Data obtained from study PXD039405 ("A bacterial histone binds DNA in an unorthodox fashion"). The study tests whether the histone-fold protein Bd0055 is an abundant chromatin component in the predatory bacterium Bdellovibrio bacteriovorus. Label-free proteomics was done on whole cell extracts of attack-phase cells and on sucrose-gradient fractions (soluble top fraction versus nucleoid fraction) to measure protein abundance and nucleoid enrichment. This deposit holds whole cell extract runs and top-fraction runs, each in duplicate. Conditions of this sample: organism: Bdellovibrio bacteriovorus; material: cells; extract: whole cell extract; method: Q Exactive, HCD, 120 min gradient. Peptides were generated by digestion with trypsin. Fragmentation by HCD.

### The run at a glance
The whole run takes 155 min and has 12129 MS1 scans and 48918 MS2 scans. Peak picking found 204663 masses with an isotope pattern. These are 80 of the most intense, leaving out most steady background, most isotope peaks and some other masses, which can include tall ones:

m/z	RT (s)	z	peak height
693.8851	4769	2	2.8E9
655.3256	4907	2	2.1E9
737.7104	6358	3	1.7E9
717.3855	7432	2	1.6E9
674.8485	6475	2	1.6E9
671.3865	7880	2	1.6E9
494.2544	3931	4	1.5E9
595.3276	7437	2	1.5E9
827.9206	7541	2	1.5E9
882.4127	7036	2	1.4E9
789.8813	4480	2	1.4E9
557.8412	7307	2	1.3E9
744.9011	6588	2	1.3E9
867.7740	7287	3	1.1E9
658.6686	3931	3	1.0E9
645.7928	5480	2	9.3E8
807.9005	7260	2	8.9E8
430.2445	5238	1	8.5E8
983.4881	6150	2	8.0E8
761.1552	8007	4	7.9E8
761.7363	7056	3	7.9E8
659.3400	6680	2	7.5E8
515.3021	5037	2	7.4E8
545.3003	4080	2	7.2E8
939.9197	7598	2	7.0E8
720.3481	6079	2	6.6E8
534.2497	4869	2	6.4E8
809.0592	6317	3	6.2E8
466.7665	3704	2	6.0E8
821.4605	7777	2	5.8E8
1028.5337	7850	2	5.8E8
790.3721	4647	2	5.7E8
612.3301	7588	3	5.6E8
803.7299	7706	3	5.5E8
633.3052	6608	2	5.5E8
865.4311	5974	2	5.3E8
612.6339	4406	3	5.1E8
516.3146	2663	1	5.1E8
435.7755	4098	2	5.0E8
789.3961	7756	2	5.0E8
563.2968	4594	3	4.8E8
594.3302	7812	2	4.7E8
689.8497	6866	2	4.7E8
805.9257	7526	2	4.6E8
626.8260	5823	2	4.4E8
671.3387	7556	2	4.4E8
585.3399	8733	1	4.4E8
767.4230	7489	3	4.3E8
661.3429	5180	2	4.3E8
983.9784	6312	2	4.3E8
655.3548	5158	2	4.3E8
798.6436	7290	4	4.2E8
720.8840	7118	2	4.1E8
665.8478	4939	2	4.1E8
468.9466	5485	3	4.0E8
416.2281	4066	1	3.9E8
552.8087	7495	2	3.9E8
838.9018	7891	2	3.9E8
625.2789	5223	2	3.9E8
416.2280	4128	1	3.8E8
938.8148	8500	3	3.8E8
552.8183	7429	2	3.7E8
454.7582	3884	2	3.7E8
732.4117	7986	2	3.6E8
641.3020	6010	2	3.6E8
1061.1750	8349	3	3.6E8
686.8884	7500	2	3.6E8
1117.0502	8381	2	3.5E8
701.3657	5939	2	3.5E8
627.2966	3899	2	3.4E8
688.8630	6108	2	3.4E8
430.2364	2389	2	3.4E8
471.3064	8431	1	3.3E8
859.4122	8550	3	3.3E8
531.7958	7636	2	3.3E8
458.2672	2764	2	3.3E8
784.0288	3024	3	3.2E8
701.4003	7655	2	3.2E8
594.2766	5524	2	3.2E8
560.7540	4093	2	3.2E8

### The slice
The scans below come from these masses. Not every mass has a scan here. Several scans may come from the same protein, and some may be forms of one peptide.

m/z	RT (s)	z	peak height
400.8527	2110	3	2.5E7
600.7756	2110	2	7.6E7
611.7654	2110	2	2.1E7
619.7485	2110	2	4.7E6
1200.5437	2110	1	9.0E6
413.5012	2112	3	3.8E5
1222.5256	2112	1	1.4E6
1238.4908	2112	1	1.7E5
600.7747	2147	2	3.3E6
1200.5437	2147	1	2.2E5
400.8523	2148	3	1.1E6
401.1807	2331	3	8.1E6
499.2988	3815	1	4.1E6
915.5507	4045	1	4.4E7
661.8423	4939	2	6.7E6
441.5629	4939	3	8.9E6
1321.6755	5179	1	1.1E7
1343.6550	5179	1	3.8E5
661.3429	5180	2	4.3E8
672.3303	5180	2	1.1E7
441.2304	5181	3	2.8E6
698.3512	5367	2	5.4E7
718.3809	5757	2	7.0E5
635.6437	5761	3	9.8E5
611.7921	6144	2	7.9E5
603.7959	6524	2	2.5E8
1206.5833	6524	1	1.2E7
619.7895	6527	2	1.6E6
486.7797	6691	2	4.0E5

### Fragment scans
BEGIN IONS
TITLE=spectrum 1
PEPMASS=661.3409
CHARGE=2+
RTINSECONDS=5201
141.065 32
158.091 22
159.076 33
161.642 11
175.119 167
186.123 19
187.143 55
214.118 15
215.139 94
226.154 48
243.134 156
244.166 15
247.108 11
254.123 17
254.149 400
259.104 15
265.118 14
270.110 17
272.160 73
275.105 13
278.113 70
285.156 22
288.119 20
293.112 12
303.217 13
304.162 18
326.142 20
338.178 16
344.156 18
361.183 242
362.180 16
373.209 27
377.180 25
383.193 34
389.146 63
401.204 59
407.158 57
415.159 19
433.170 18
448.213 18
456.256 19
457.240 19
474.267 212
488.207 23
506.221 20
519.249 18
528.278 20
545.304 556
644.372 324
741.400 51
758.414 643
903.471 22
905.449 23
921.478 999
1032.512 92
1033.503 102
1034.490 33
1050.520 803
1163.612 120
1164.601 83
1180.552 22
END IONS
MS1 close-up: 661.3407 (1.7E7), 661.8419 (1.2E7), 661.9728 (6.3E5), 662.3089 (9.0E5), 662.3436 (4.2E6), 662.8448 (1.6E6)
Peaks accounted for:
m/z 175.12: y1 +R
m/z 304.16: y2 +E
m/z 361.18: y3 +G
m/z 474.27: y4 +L
m/z 545.30: y5 +A
m/z 644.37: y6 +V
m/z 758.41: y7 +N
m/z 921.48: y8 +Y
m/z 1050.52: y9 +E
m/z 1163.61: y10 +I
m/z 159.08: b2 +GT
m/z 272.16: b3 +I
m/z 401.20: b4 +E
m/z 158.09: y1-NH3
m/z 344.16: y3-NH3
m/z 456.26: y4-H2O
m/z 457.24: y4-NH3
m/z 528.28: y5-NH3
m/z 903.47: y8-H2O
m/z 1032.51: y9-H2O
m/z 1033.50: y9-NH3
m/z 141.07: b2-H2O
m/z 254.15: b3-H2O
m/z 383.19: b4-H2O
m/z 244.17: a3
m/z 373.21: a4
m/z 186.12: internal NV-CO
m/z 187.14: internal TI-CO
m/z 214.12: internal NV
m/z 215.14: internal TI
m/z 243.13: internal IE
m/z 265.12: internal EY-CO
m/z 275.11: internal EY-H2O
m/z 278.11: internal YN
m/z 285.16: internal NVA
m/z 293.11: internal EY
m/z 377.18: internal YNV
m/z 389.15: internal EYN-H2O
m/z 407.16: internal EYN
m/z 506.22: internal EYNV
Match: GTIEYNVALGER 0.99
Source protein: Peptidoglycan-associated lipoprotein (pal, Q6MQ51)

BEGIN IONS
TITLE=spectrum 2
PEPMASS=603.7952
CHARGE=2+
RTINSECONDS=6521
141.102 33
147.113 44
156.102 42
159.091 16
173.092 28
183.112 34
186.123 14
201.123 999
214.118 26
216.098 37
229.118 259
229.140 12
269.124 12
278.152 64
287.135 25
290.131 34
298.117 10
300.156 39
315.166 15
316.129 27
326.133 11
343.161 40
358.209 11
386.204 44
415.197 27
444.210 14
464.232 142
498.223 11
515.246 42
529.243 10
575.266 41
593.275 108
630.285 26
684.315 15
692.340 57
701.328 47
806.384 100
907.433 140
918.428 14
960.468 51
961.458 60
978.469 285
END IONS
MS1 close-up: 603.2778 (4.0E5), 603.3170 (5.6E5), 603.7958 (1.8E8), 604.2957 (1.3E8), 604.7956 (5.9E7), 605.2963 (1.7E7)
Peaks accounted for:
m/z 147.11: y1 +K
m/z 278.15: y2 +M
m/z 464.23: y3 +W
m/z 593.28: y4 +E
m/z 692.34: y5 +V
m/z 806.38: y6 +N
m/z 907.43: y7 +T
m/z 978.47: y8 +A
m/z 229.12: b2 +DI
m/z 300.16: b3 +A
m/z 515.25: b5 +TN
m/z 575.27: y4-H2O
m/z 960.47: y8-H2O
m/z 498.22: b5-NH3
m/z 201.12: a2
m/z 173.09: internal AT
m/z 186.12: internal NV-CO
m/z 214.12: internal NV
m/z 216.10: internal TN
m/z 269.12: internal ATN-H2O
m/z 287.14: internal ATN
m/z 298.12: internal EW-H2O
m/z 315.17: internal TNV
m/z 316.13: internal EW
m/z 343.16: internal NVE
m/z 386.20: internal ATNV
m/z 415.20: internal VEW
m/z 444.21: internal TNVE
m/z 529.24: internal NVEW
m/z 159.09: immonium W
Match: DIATNVEWMK 0.99
Source protein: Peptidoglycan-associated lipoprotein (pal, Q6MQ51)

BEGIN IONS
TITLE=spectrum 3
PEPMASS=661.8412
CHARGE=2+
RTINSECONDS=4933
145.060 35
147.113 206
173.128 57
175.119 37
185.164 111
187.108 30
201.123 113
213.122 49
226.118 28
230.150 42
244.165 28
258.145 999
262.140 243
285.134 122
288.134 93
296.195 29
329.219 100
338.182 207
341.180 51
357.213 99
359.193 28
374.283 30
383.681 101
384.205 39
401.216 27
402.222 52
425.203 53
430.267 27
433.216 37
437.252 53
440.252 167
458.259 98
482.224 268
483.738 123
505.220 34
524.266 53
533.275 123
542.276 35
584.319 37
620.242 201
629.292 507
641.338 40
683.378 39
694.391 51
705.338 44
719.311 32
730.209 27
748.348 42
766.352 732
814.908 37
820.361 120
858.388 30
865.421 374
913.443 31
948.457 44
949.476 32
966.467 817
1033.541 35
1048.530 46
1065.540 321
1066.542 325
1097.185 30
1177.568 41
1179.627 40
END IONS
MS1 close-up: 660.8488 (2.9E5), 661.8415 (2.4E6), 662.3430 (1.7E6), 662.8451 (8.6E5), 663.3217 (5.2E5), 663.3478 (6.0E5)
Peaks accounted for:
m/z 147.11: y1 +K
m/z 262.14: y2 +D
m/z 425.20: y3 +Y
m/z 482.22: y4 +G
m/z 629.29: y5 +F
m/z 766.35: y6 +H
m/z 383.68: y6^2
m/z 865.42: y7 +V
m/z 433.22: y7^2
m/z 966.47: y8 +T
m/z 483.74: y8^2
m/z 1065.54: y9 +V
m/z 533.28: y9^2
m/z 145.06: b2 +SG
m/z 258.15: b3 +L
m/z 357.21: b4 +V
m/z 458.26: b5 +T
m/z 694.39: b7 +VH
m/z 748.35: y6-H2O
m/z 948.46: y8-H2O
m/z 524.27: y9-H2O^2
m/z 440.25: b5-H2O
m/z 230.15: a3
m/z 329.22: a4
m/z 430.27: a5
m/z 173.13: internal VT-CO
m/z 201.12: internal VT
m/z 285.13: internal HF
m/z 338.18: internal TVH
m/z 384.21: internal VHF
m/z 437.25: internal VTVH
m/z 505.22: internal HFGY
m/z 1066.54: y9 13C
Match: SGLVTVHFGYDK 0.99
Source protein: Peptidoglycan-associated lipoprotein (pal, Q6MQ51)

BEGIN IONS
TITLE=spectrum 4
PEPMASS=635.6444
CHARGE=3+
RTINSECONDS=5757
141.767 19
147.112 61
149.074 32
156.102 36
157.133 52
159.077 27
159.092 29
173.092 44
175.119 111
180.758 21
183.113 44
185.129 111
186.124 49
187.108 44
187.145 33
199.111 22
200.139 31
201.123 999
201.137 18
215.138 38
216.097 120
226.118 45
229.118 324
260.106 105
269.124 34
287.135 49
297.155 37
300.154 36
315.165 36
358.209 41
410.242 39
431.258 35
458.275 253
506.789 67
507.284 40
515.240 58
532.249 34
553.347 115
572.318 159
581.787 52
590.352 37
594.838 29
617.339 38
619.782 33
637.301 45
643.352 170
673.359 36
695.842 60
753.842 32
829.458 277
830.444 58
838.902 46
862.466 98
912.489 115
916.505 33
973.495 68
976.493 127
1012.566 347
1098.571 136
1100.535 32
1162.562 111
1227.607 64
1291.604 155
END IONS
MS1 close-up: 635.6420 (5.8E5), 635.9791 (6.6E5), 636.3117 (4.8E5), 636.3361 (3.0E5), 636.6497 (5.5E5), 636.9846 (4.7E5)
Against scan 2, the neutral mass is about 698.34 Da heavier. Recurring here: scan 2's b2, b3 and b5. Shifted by that mass: that scan's y2 to 976.49 (y8 here), y3 to 1162.56 (y9 here), y4 to 1291.60 (y10 here).
Peaks accounted for:
m/z 175.12: y1 +R
m/z 458.28: y4 +PSV
m/z 572.32: y5 +N
m/z 643.35: y6 +A
m/z 829.46: y7 +K(cm)
m/z 976.49: y8 +M(ox)
m/z 1162.56: y9 +W
m/z 581.79: y9^2
m/z 1291.60: y10 +E
m/z 695.84: y11^2 +V
m/z 838.90: y14^2 +ATN
m/z 229.12: b2 +DI
m/z 300.15: b3 +A
m/z 515.24: b5 +TN
m/z 912.49: y8-CH4SO
m/z 1098.57: y9-CH4SO
m/z 1227.61: y10-CH4SO
m/z 637.30: y10-H2O^2
m/z 201.12: a2
m/z 157.13: internal IA-CO
m/z 173.09: internal AT
m/z 185.13: internal IA
m/z 187.11: internal SV
m/z 216.10: internal TN
m/z 269.12: internal ATN-H2O
m/z 287.14: internal ATN
m/z 297.16: internal TNV-H2O
m/z 315.17: internal TNV
m/z 159.09: immonium W
Match: DIATNVEWM(ox)K(cm)ANPSVR 0.70
Source protein: Peptidoglycan-associated lipoprotein (pal, Q6MQ51), if the peptide is right

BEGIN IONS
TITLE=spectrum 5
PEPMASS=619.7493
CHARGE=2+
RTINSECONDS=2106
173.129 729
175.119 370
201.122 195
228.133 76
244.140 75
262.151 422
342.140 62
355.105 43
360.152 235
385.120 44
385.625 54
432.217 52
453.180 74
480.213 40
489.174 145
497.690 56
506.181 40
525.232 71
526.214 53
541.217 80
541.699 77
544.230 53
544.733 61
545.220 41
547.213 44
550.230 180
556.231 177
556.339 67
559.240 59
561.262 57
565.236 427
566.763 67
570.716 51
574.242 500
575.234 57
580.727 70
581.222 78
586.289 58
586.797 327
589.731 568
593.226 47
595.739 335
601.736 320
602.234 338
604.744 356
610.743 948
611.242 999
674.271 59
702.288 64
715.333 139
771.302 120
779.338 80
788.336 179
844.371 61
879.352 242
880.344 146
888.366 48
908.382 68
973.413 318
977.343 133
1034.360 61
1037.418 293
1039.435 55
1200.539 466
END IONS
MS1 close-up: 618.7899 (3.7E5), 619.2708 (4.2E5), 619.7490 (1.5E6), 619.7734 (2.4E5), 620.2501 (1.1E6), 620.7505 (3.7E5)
Peaks accounted for:
m/z 175.12: y1 +R
m/z 262.15: y2 +S
m/z 674.27: y5 +HC(cam)D
m/z 506.18: y8^2 +IE(ca)G
m/z 228.13: b2 +VQ
m/z 565.24: b5 +IE(ca)G
m/z 702.29: b6 +H
m/z 977.34: b8 +C(cam)D
m/z 489.17: b8^2
m/z 244.14: y2-H2O
m/z 360.15: y3-NH3
m/z 547.21: b5-H2O
m/z 610.74: p-H2O^2
m/z 611.24: p-NH3^2
Match: VQIEGHC(cam)DSR plus a calcium ion in place of two protons (+37.947 Da), site not determined 0.90
Source protein: Peptidoglycan-associated lipoprotein (pal, Q6MQ51)

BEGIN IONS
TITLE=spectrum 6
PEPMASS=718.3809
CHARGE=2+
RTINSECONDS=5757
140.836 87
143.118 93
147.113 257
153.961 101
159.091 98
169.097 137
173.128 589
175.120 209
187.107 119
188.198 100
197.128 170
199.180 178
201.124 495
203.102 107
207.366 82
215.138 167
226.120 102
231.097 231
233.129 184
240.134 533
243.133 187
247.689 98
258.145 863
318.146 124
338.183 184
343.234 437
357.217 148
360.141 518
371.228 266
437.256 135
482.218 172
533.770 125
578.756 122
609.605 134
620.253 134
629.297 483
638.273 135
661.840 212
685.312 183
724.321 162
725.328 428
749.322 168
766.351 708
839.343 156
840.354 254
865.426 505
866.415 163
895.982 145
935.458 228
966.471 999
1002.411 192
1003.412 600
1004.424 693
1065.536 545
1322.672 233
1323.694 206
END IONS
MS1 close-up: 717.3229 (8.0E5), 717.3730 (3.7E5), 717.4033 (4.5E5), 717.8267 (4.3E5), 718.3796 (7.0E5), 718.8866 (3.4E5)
Compared with scan 3, the neutral mass is about 113.08 Da heavier. The peaks in common include scan 3's y1, y5, y6, y7, y8 and y9. Shifted by that mass: scan 3's b2 to 258.15 (b3 here), b3 to 371.23 (b4 here).
Peaks accounted for:
m/z 147.11: y1 +K
m/z 629.30: y5
m/z 766.35: y6 +H
m/z 865.43: y7 +V
m/z 966.47: y8 +T
m/z 1065.54: y9 +V
m/z 1322.67: y12 +SGL
m/z 661.84: y12^2
m/z 201.12: b2 +IS
m/z 258.15: b3 +G
m/z 371.23: b4 +L
m/z 749.32: y6-NH3
m/z 240.13: b3-H2O
m/z 173.13: a2
m/z 343.23: a4
m/z 338.18: internal TVH
Match: ISGLVTVHFGYDK 0.99
Source protein: Peptidoglycan-associated lipoprotein (pal, Q6MQ51)

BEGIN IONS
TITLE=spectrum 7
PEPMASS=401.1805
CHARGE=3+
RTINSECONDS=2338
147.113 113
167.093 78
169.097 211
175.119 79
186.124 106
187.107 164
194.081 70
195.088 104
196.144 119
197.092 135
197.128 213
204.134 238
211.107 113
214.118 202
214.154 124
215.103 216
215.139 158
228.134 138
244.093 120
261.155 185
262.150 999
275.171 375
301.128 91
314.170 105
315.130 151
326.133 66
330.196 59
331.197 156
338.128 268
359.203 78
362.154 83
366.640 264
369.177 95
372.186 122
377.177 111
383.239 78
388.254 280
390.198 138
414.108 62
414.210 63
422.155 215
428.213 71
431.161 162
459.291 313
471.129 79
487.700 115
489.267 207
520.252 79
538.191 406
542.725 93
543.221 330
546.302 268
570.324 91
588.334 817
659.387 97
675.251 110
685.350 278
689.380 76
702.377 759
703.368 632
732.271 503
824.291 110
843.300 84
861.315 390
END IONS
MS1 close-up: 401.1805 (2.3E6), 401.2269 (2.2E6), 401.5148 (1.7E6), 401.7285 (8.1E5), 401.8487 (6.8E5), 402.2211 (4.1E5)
Peaks accounted for: no assignments
Match: unknown

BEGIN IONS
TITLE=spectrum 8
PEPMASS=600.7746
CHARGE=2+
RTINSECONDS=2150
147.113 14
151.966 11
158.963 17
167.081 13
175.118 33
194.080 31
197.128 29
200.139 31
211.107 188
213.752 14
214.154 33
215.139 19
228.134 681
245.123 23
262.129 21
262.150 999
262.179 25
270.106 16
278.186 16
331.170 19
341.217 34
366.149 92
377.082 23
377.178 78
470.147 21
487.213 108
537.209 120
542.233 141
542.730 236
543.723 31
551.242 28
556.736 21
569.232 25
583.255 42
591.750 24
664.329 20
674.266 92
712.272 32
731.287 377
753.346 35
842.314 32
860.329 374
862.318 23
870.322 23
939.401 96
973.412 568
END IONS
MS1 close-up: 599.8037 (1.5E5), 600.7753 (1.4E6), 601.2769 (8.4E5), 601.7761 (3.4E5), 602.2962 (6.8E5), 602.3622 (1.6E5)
Against scan 5, this peptide measures about 37.95 Da lighter. The peaks in common include that scan's b2, y1, y2 and y5. Moved by the same mass, divided by the ion's charge: that scan's b8 to 939.40, y8^2 to 487.21.
Peaks accounted for:
m/z 175.12: y1 +R
m/z 262.15: y2 +S
m/z 377.18: y3 +D
m/z 537.21: y4 +C(cam)
m/z 674.27: y5 +H
m/z 731.29: y6 +G
m/z 366.15: y6^2
m/z 860.33: y7 +E
m/z 973.41: y8 +I
m/z 487.21: y8^2
m/z 551.24: y9^2 +Q
m/z 228.13: b2 +VQ
m/z 341.22: b3 +I
m/z 939.40: b8
m/z 245.12: y2-NH3
m/z 842.31: y7-H2O
m/z 542.23: y9-H2O^2
m/z 542.73: y9-NH3^2
m/z 211.11: b2-NH3
m/z 200.14: a2
m/z 470.15: internal GHC(cam)D
Match: VQIEGHC(cam)DSR 0.99
Source protein: Peptidoglycan-associated lipoprotein (pal, Q6MQ51)

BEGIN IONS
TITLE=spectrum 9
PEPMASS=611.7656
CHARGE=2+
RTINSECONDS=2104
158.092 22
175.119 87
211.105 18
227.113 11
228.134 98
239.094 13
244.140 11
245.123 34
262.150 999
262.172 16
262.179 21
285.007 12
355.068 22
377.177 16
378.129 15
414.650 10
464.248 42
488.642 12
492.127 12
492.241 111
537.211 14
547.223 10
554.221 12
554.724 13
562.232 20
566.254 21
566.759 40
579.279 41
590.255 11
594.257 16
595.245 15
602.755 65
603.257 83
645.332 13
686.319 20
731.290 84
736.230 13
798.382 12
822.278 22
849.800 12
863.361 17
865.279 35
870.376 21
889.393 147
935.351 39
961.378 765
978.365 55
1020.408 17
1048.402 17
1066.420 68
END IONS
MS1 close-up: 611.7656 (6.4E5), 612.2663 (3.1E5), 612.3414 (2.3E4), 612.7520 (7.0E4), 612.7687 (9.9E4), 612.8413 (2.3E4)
Compared with scan 8, the neutral mass is about 21.98 Da heavier. Shared peaks include that scan's b2, y1, y2, y3, y4 and y6. Moved by the same mass, divided by the ion's charge: scan 8's b8 to 961.38, y9^2 to 562.23.
Peaks accounted for:
m/z 175.12: y1 +R
m/z 262.15: y2 +S
m/z 377.18: y3 +D
m/z 537.21: y4 +C(cam)
m/z 731.29: y6 +GH
m/z 562.23: y9^2 +QIE(na)
m/z 228.13: b2 +VQ
m/z 492.24: b4 +IE(na)
m/z 686.32: b6 +GH
m/z 961.38: b8 +C(cam)D
m/z 1048.40: b9 +S
m/z 158.09: y1-NH3
m/z 244.14: y2-H2O
m/z 245.12: y2-NH3
m/z 865.28: y7-NH3
m/z 978.37: y8-NH3
m/z 211.11: b2-NH3
m/z 464.25: a4
m/z 602.76: p-H2O^2
m/z 603.26: p-NH3^2
Match: VQIEGHC(cam)DSR with a sodium ion in place of a proton (+21.982 Da); the site is not settled 0.90
Source protein: Peptidoglycan-associated lipoprotein (pal, Q6MQ51)

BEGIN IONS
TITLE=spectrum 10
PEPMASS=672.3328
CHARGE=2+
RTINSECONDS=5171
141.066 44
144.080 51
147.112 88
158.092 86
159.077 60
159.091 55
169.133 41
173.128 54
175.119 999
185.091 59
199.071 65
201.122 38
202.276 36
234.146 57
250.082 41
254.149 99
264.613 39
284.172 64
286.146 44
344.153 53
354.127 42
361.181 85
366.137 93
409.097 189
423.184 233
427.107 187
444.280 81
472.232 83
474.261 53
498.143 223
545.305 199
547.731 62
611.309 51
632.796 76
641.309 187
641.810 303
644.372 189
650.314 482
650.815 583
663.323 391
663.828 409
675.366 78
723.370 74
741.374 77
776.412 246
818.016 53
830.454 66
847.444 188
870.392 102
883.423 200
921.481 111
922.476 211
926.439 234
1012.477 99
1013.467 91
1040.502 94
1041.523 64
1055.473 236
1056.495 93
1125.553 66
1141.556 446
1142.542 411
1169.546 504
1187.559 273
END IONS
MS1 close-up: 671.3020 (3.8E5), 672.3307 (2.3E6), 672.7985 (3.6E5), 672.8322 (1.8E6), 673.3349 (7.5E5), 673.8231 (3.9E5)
Compared with scan 1, the neutral mass is about 21.98 Da heavier. Shared peaks include that scan's b2, y1, y3, y5, y6 and y8. Shifted by that mass: that scan's b4 to 423.18.
Peaks accounted for:
m/z 175.12: y1 +R
m/z 361.18: y3 +GE
m/z 545.31: y5 +AL
m/z 644.37: y6 +V
m/z 921.48: y8 +YN
m/z 159.08: b2 +GT
m/z 423.18: b4 +IE(na)
m/z 870.39: b8
m/z 1040.50: b10 +LG
m/z 1169.55: b11 +E
m/z 158.09: y1-NH3
m/z 344.15: y3-NH3
m/z 1055.47: y9-NH3
m/z 141.07: b2-H2O
m/z 254.15: b3-H2O
m/z 1141.56: a11
m/z 663.32: p-H2O^2
m/z 663.83: p-H2O^2 13C
Match: GTIEYNVALGER, carrying a sodium ion in place of a proton (+21.982 Da) at an undetermined site 0.90
Source protein: Peptidoglycan-associated lipoprotein (pal, Q6MQ51)

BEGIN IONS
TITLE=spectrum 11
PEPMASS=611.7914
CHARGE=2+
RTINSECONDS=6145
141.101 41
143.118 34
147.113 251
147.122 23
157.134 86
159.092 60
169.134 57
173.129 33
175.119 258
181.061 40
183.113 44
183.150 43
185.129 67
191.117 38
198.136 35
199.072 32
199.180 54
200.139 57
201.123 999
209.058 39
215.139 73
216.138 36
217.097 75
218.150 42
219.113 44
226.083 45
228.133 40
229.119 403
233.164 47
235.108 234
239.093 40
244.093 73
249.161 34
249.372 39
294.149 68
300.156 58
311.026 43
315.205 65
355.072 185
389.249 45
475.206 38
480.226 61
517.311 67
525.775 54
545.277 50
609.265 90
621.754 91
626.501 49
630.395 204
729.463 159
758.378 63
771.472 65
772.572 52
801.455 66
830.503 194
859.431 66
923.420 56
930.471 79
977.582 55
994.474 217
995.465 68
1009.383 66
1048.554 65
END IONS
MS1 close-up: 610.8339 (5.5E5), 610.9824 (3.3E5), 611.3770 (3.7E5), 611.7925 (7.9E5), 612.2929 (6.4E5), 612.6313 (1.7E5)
Compared with scan 2, this peptide measures about 15.99 Da heavier. The peaks in common include that scan's b2, b3 and y1. Moved by the same mass: that scan's y2 to 294.15, y3 to 480.23, y4 to 609.27, y7 to 923.42, y8 to 994.47.
Peaks accounted for:
m/z 147.11: y1 +K
m/z 294.15: y2 +M(ox)
m/z 480.23: y3 +W
m/z 609.27: y4 +E
m/z 923.42: y7 +TNV
m/z 994.47: y8 +A
m/z 229.12: b2 +DI
m/z 300.16: b3 +A
m/z 758.38: y6-CH4SO
m/z 859.43: y7-CH4SO
m/z 930.47: y8-CH4SO
m/z 545.28: y9-H2O^2
m/z 201.12: a2
m/z 159.09: immonium W
Match: DIATNVEWM(ox)K 0.99
Source protein: Peptidoglycan-associated lipoprotein (pal, Q6MQ51)

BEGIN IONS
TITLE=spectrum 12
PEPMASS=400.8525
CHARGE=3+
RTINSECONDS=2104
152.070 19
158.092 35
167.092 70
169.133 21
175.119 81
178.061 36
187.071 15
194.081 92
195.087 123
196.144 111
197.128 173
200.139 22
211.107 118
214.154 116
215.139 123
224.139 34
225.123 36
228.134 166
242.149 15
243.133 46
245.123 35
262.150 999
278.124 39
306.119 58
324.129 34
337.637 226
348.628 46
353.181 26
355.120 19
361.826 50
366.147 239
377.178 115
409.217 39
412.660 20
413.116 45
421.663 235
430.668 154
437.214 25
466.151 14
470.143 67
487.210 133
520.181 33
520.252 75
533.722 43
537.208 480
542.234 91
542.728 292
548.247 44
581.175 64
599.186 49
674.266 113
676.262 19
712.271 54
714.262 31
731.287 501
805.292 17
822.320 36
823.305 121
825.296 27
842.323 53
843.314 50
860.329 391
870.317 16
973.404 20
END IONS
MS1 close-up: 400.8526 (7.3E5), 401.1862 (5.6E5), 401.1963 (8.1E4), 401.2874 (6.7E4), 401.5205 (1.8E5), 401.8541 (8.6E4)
The same neutral mass as scan 8, at another charge. The peaks in common include scan 8's y2, y3, y4, y5, y6, y6^2, y7 and y8^2.
Peaks accounted for:
m/z 175.12: y1 +R
m/z 262.15: y2 +S
m/z 377.18: y3 +D
m/z 537.21: y4 +C(cam)
m/z 674.27: y5 +H
m/z 337.64: y5^2
m/z 731.29: y6 +G
m/z 366.15: y6^2
m/z 860.33: y7 +E
m/z 430.67: y7^2
m/z 487.21: y8^2 +I
m/z 228.13: b2 +VQ
m/z 158.09: y1-NH3
m/z 245.12: y2-NH3
m/z 520.18: y4-NH3
m/z 714.26: y6-NH3
m/z 842.32: y7-H2O
m/z 421.66: y7-H2O^2
m/z 542.23: y9-H2O^2
m/z 542.73: y9-NH3^2
m/z 211.11: b2-NH3
m/z 200.14: a2
m/z 167.09: internal GH-CO
m/z 187.07: internal EG
m/z 195.09: internal GH
m/z 214.15: internal QI-CO
m/z 215.14: internal IE-CO
m/z 225.12: internal IE-H2O
m/z 242.15: internal QI
m/z 243.13: internal IE
m/z 306.12: internal EGH-H2O
m/z 324.13: internal EGH
m/z 355.12: internal GHC(cam)
m/z 437.21: internal IEGH
m/z 470.14: internal GHC(cam)D
Match: VQIEGHC(cam)DSR 0.99
Source protein: Peptidoglycan-associated lipoprotein (pal, Q6MQ51)

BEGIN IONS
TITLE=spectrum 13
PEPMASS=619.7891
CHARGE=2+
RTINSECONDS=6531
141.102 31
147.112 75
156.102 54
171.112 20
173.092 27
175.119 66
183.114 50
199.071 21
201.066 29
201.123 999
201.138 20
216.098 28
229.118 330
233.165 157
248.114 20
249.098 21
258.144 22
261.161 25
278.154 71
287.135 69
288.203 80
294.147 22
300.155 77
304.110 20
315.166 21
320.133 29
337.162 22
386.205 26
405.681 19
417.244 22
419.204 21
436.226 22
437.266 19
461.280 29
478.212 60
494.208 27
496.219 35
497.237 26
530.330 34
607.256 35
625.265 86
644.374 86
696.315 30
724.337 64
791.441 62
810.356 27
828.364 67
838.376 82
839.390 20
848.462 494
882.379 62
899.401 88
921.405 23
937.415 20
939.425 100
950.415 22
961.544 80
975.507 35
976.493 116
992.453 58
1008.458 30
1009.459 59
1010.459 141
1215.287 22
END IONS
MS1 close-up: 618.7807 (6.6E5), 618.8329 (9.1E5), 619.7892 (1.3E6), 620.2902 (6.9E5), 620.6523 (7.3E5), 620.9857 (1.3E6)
Relative to scan 2, the neutral mass is about 31.99 Da heavier. Shared peaks include scan 2's b2, b3, y1 and y2. Moved by the same mass: that scan's y3 to 496.22, y4 to 625.27, y5 to 724.34, y6 to 838.38, y7 to 939.43.
Peaks accounted for:
m/z 147.11: y1 +K
m/z 278.15: y2 +M
m/z 496.22: y3 +W(diox)
m/z 625.27: y4 +E
m/z 724.34: y5 +V
m/z 838.38: y6 +N
m/z 939.43: y7 +T
m/z 1010.46: y8 +A
m/z 229.12: b2 +DI
m/z 300.16: b3 +A
m/z 478.21: y3-H2O
m/z 607.26: y4-H2O
m/z 921.41: y7-H2O
m/z 992.45: y8-H2O
m/z 497.24: b5-H2O
m/z 201.12: a2
m/z 173.09: internal AT
m/z 216.10: internal TN
m/z 287.14: internal ATN
m/z 315.17: internal TNV
m/z 386.21: internal ATNV
Match: DIATNVEW(diox)MK 0.85
Source protein: Peptidoglycan-associated lipoprotein (pal, Q6MQ51)

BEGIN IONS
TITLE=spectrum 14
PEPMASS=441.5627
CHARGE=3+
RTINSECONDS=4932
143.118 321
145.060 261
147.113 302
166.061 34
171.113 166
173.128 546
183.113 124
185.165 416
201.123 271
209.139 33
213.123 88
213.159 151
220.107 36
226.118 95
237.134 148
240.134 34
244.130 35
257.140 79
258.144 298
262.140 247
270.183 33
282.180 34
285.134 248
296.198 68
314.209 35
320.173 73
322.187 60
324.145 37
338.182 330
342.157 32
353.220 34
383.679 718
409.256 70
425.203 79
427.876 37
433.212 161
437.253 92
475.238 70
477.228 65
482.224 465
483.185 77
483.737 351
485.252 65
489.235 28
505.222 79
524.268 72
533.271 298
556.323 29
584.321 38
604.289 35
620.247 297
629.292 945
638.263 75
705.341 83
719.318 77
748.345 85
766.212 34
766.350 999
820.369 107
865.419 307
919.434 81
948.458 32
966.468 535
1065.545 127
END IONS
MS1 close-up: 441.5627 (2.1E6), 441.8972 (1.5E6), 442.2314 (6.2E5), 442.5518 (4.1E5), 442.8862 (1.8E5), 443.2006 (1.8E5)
The same neutral mass as scan 3, at another charge and at about the same time. The peaks in common include that scan's y5, y6, y6^2, y7, y7^2, y8, y8^2 and y9^2.
Peaks accounted for:
m/z 147.11: y1 +K
m/z 262.14: y2 +D
m/z 425.20: y3 +Y
m/z 482.22: y4 +G
m/z 629.29: y5 +F
m/z 766.35: y6 +H
m/z 383.68: y6^2
m/z 865.42: y7 +V
m/z 433.21: y7^2
m/z 966.47: y8 +T
m/z 483.74: y8^2
m/z 533.27: y9^2 +V
m/z 145.06: b2 +SG
m/z 258.14: b3 +L
m/z 244.13: y2-H2O
m/z 748.35: y6-H2O
m/z 948.46: y8-H2O
m/z 524.27: y9-H2O^2
m/z 240.13: b3-H2O
m/z 143.12: internal GL-CO
m/z 171.11: internal GL
m/z 173.13: internal VT-CO
m/z 183.11: internal VT-H2O
m/z 185.17: internal LV-CO
m/z 201.12: internal VT
m/z 209.14: internal VH-CO
m/z 213.16: internal LV
m/z 237.13: internal VH
m/z 257.14: internal HF-CO
m/z 285.13: internal HF
m/z 296.20: internal LVT-H2O
m/z 314.21: internal LVT
m/z 320.17: internal TVH-H2O
m/z 338.18: internal TVH
m/z 342.16: internal HFG
m/z 437.25: internal VTVH
m/z 483.19: internal FGYD
m/z 485.25: internal TVHF
m/z 505.22: internal HFGY
Match: SGLVTVHFGYDK 0.99
Source protein: Peptidoglycan-associated lipoprotein (pal, Q6MQ51)

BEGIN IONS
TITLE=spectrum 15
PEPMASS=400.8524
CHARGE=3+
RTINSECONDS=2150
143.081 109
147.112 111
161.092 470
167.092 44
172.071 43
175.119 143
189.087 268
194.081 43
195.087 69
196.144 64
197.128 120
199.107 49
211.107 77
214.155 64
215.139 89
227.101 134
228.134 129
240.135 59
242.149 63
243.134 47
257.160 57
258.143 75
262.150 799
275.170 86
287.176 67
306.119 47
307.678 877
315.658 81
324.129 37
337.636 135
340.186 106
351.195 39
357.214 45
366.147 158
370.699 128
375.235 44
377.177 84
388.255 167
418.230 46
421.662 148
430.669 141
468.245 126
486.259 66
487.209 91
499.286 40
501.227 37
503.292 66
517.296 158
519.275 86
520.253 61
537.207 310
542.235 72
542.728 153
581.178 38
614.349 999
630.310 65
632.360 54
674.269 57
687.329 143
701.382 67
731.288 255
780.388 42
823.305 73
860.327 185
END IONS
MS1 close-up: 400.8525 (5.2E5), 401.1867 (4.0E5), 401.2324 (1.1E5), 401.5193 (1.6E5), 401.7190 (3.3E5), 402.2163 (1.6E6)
The same precursor as scan 12. Shared peaks include scan 12's y4, y5, y5^2, y6, y6^2, y7, y7^2 and y8^2.
Peaks accounted for:
m/z 175.12: y1 +R
m/z 262.15: y2 +S
m/z 377.18: y3 +D
m/z 537.21: y4 +C(cam)
m/z 674.27: y5 +H
m/z 337.64: y5^2
m/z 731.29: y6 +G
m/z 366.15: y6^2
m/z 860.33: y7 +E
m/z 430.67: y7^2
m/z 487.21: y8^2 +I
m/z 228.13: b2 +VQ
m/z 421.66: y7-H2O^2
m/z 542.24: y9-H2O^2
m/z 542.73: y9-NH3^2
m/z 211.11: b2-NH3
m/z 306.12: internal EGH-H2O
m/z 324.13: internal EGH
Match: VQIEGHC(cam)DSR 0.99
Source protein: Peptidoglycan-associated lipoprotein (pal, Q6MQ51)

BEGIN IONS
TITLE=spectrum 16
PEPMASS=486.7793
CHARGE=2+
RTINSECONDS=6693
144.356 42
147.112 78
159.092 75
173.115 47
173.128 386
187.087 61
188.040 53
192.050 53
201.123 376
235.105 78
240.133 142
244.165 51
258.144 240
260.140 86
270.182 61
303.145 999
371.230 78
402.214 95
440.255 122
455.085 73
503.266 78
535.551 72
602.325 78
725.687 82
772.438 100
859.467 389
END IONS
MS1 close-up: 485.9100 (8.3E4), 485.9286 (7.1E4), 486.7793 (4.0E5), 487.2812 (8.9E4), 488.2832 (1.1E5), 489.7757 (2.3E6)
Against scan 6, the neutral mass is about 463.20 Da lighter. Recurring here: scan 6's b2, b3 and b4. Moved by the same mass: scan 6's y6 to 303.15 (y2 here), y7 to 402.21 (y3 here), y8 to 503.27 (y4 here), y9 to 602.33 (y5 here), y12 to 859.47 (y8 here).
Peaks accounted for:
m/z 303.15: y2 +HF
m/z 402.21: y3 +V
m/z 503.27: y4 +T
m/z 602.33: y5 +V
m/z 772.44: y7 +GL
m/z 859.47: y8 +S
m/z 201.12: b2 +IS
m/z 258.14: b3 +G
m/z 371.23: b4 +L
m/z 240.13: b3-H2O
m/z 173.13: a2
m/z 270.18: internal GLV
Match: ISGLVTVHF 0.99
Source protein: Peptidoglycan-associated lipoprotein (pal, Q6MQ51)

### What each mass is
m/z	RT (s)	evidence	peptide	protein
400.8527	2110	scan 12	VQIEGHC(cam)DSR	pal
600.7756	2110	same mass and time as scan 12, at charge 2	VQIEGHC(cam)DSR	pal
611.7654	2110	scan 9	VQIEGHC(cam)DSR + a sodium ion in place of a proton (+21.982 Da) (site open)	pal
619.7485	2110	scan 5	VQIEGHC(cam)DSR with a calcium ion in place of two protons (+37.947 Da) (unlocalised)	pal
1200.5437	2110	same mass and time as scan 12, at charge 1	VQIEGHC(cam)DSR	pal
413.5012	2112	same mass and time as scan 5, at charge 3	VQIEGHC(cam)DSR with a calcium ion in place of two protons (+37.947 Da); the site is not settled	pal
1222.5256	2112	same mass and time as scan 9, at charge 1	VQIEGHC(cam)DSR, carrying a sodium ion in place of a proton (+21.982 Da) at an undetermined site	pal
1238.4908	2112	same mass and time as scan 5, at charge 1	VQIEGHC(cam)DSR with a calcium ion in place of two protons (+37.947 Da); the site is not settled	pal
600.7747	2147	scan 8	VQIEGHC(cam)DSR	pal
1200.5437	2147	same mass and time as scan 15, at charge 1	VQIEGHC(cam)DSR	pal
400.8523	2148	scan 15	VQIEGHC(cam)DSR	pal
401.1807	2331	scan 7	unknown	-
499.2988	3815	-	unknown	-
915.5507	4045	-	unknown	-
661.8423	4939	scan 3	SGLVTVHFGYDK	pal
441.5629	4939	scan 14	SGLVTVHFGYDK	pal
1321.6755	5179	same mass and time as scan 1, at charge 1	GTIEYNVALGER	pal
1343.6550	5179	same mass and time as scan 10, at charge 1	GTIEYNVALGER with a sodium ion in place of a proton (+21.982 Da) (unlocalised)	pal
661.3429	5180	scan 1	GTIEYNVALGER	pal
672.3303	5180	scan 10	GTIEYNVALGER with a sodium ion in place of a proton (+21.982 Da); the site is not settled	pal
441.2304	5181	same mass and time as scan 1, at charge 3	GTIEYNVALGER	pal
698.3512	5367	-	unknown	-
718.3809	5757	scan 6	ISGLVTVHFGYDK	pal
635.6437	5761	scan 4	DIATNVEWM(ox)K(cm)ANPSVR (uncertain)	pal, if the peptide is right
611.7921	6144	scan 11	DIATNVEWM(ox)K	pal
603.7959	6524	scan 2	DIATNVEWMK	pal
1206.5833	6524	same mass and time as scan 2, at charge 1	DIATNVEWMK	pal
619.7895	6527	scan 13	DIATNVEW(diox)MK	pal
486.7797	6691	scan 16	ISGLVTVHF	pal

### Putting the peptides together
- Scans 1, 2, 3, 5, 6, 8, 9, 10, 11, 12, 13, 14, 15 and 16: 6 peptides of Peptidoglycan-associated lipoprotein (pal, Q6MQ51). These scans cover residues 58-70, 80-89 and 96-117 of its 168 residues. Scan 4 may belong here too.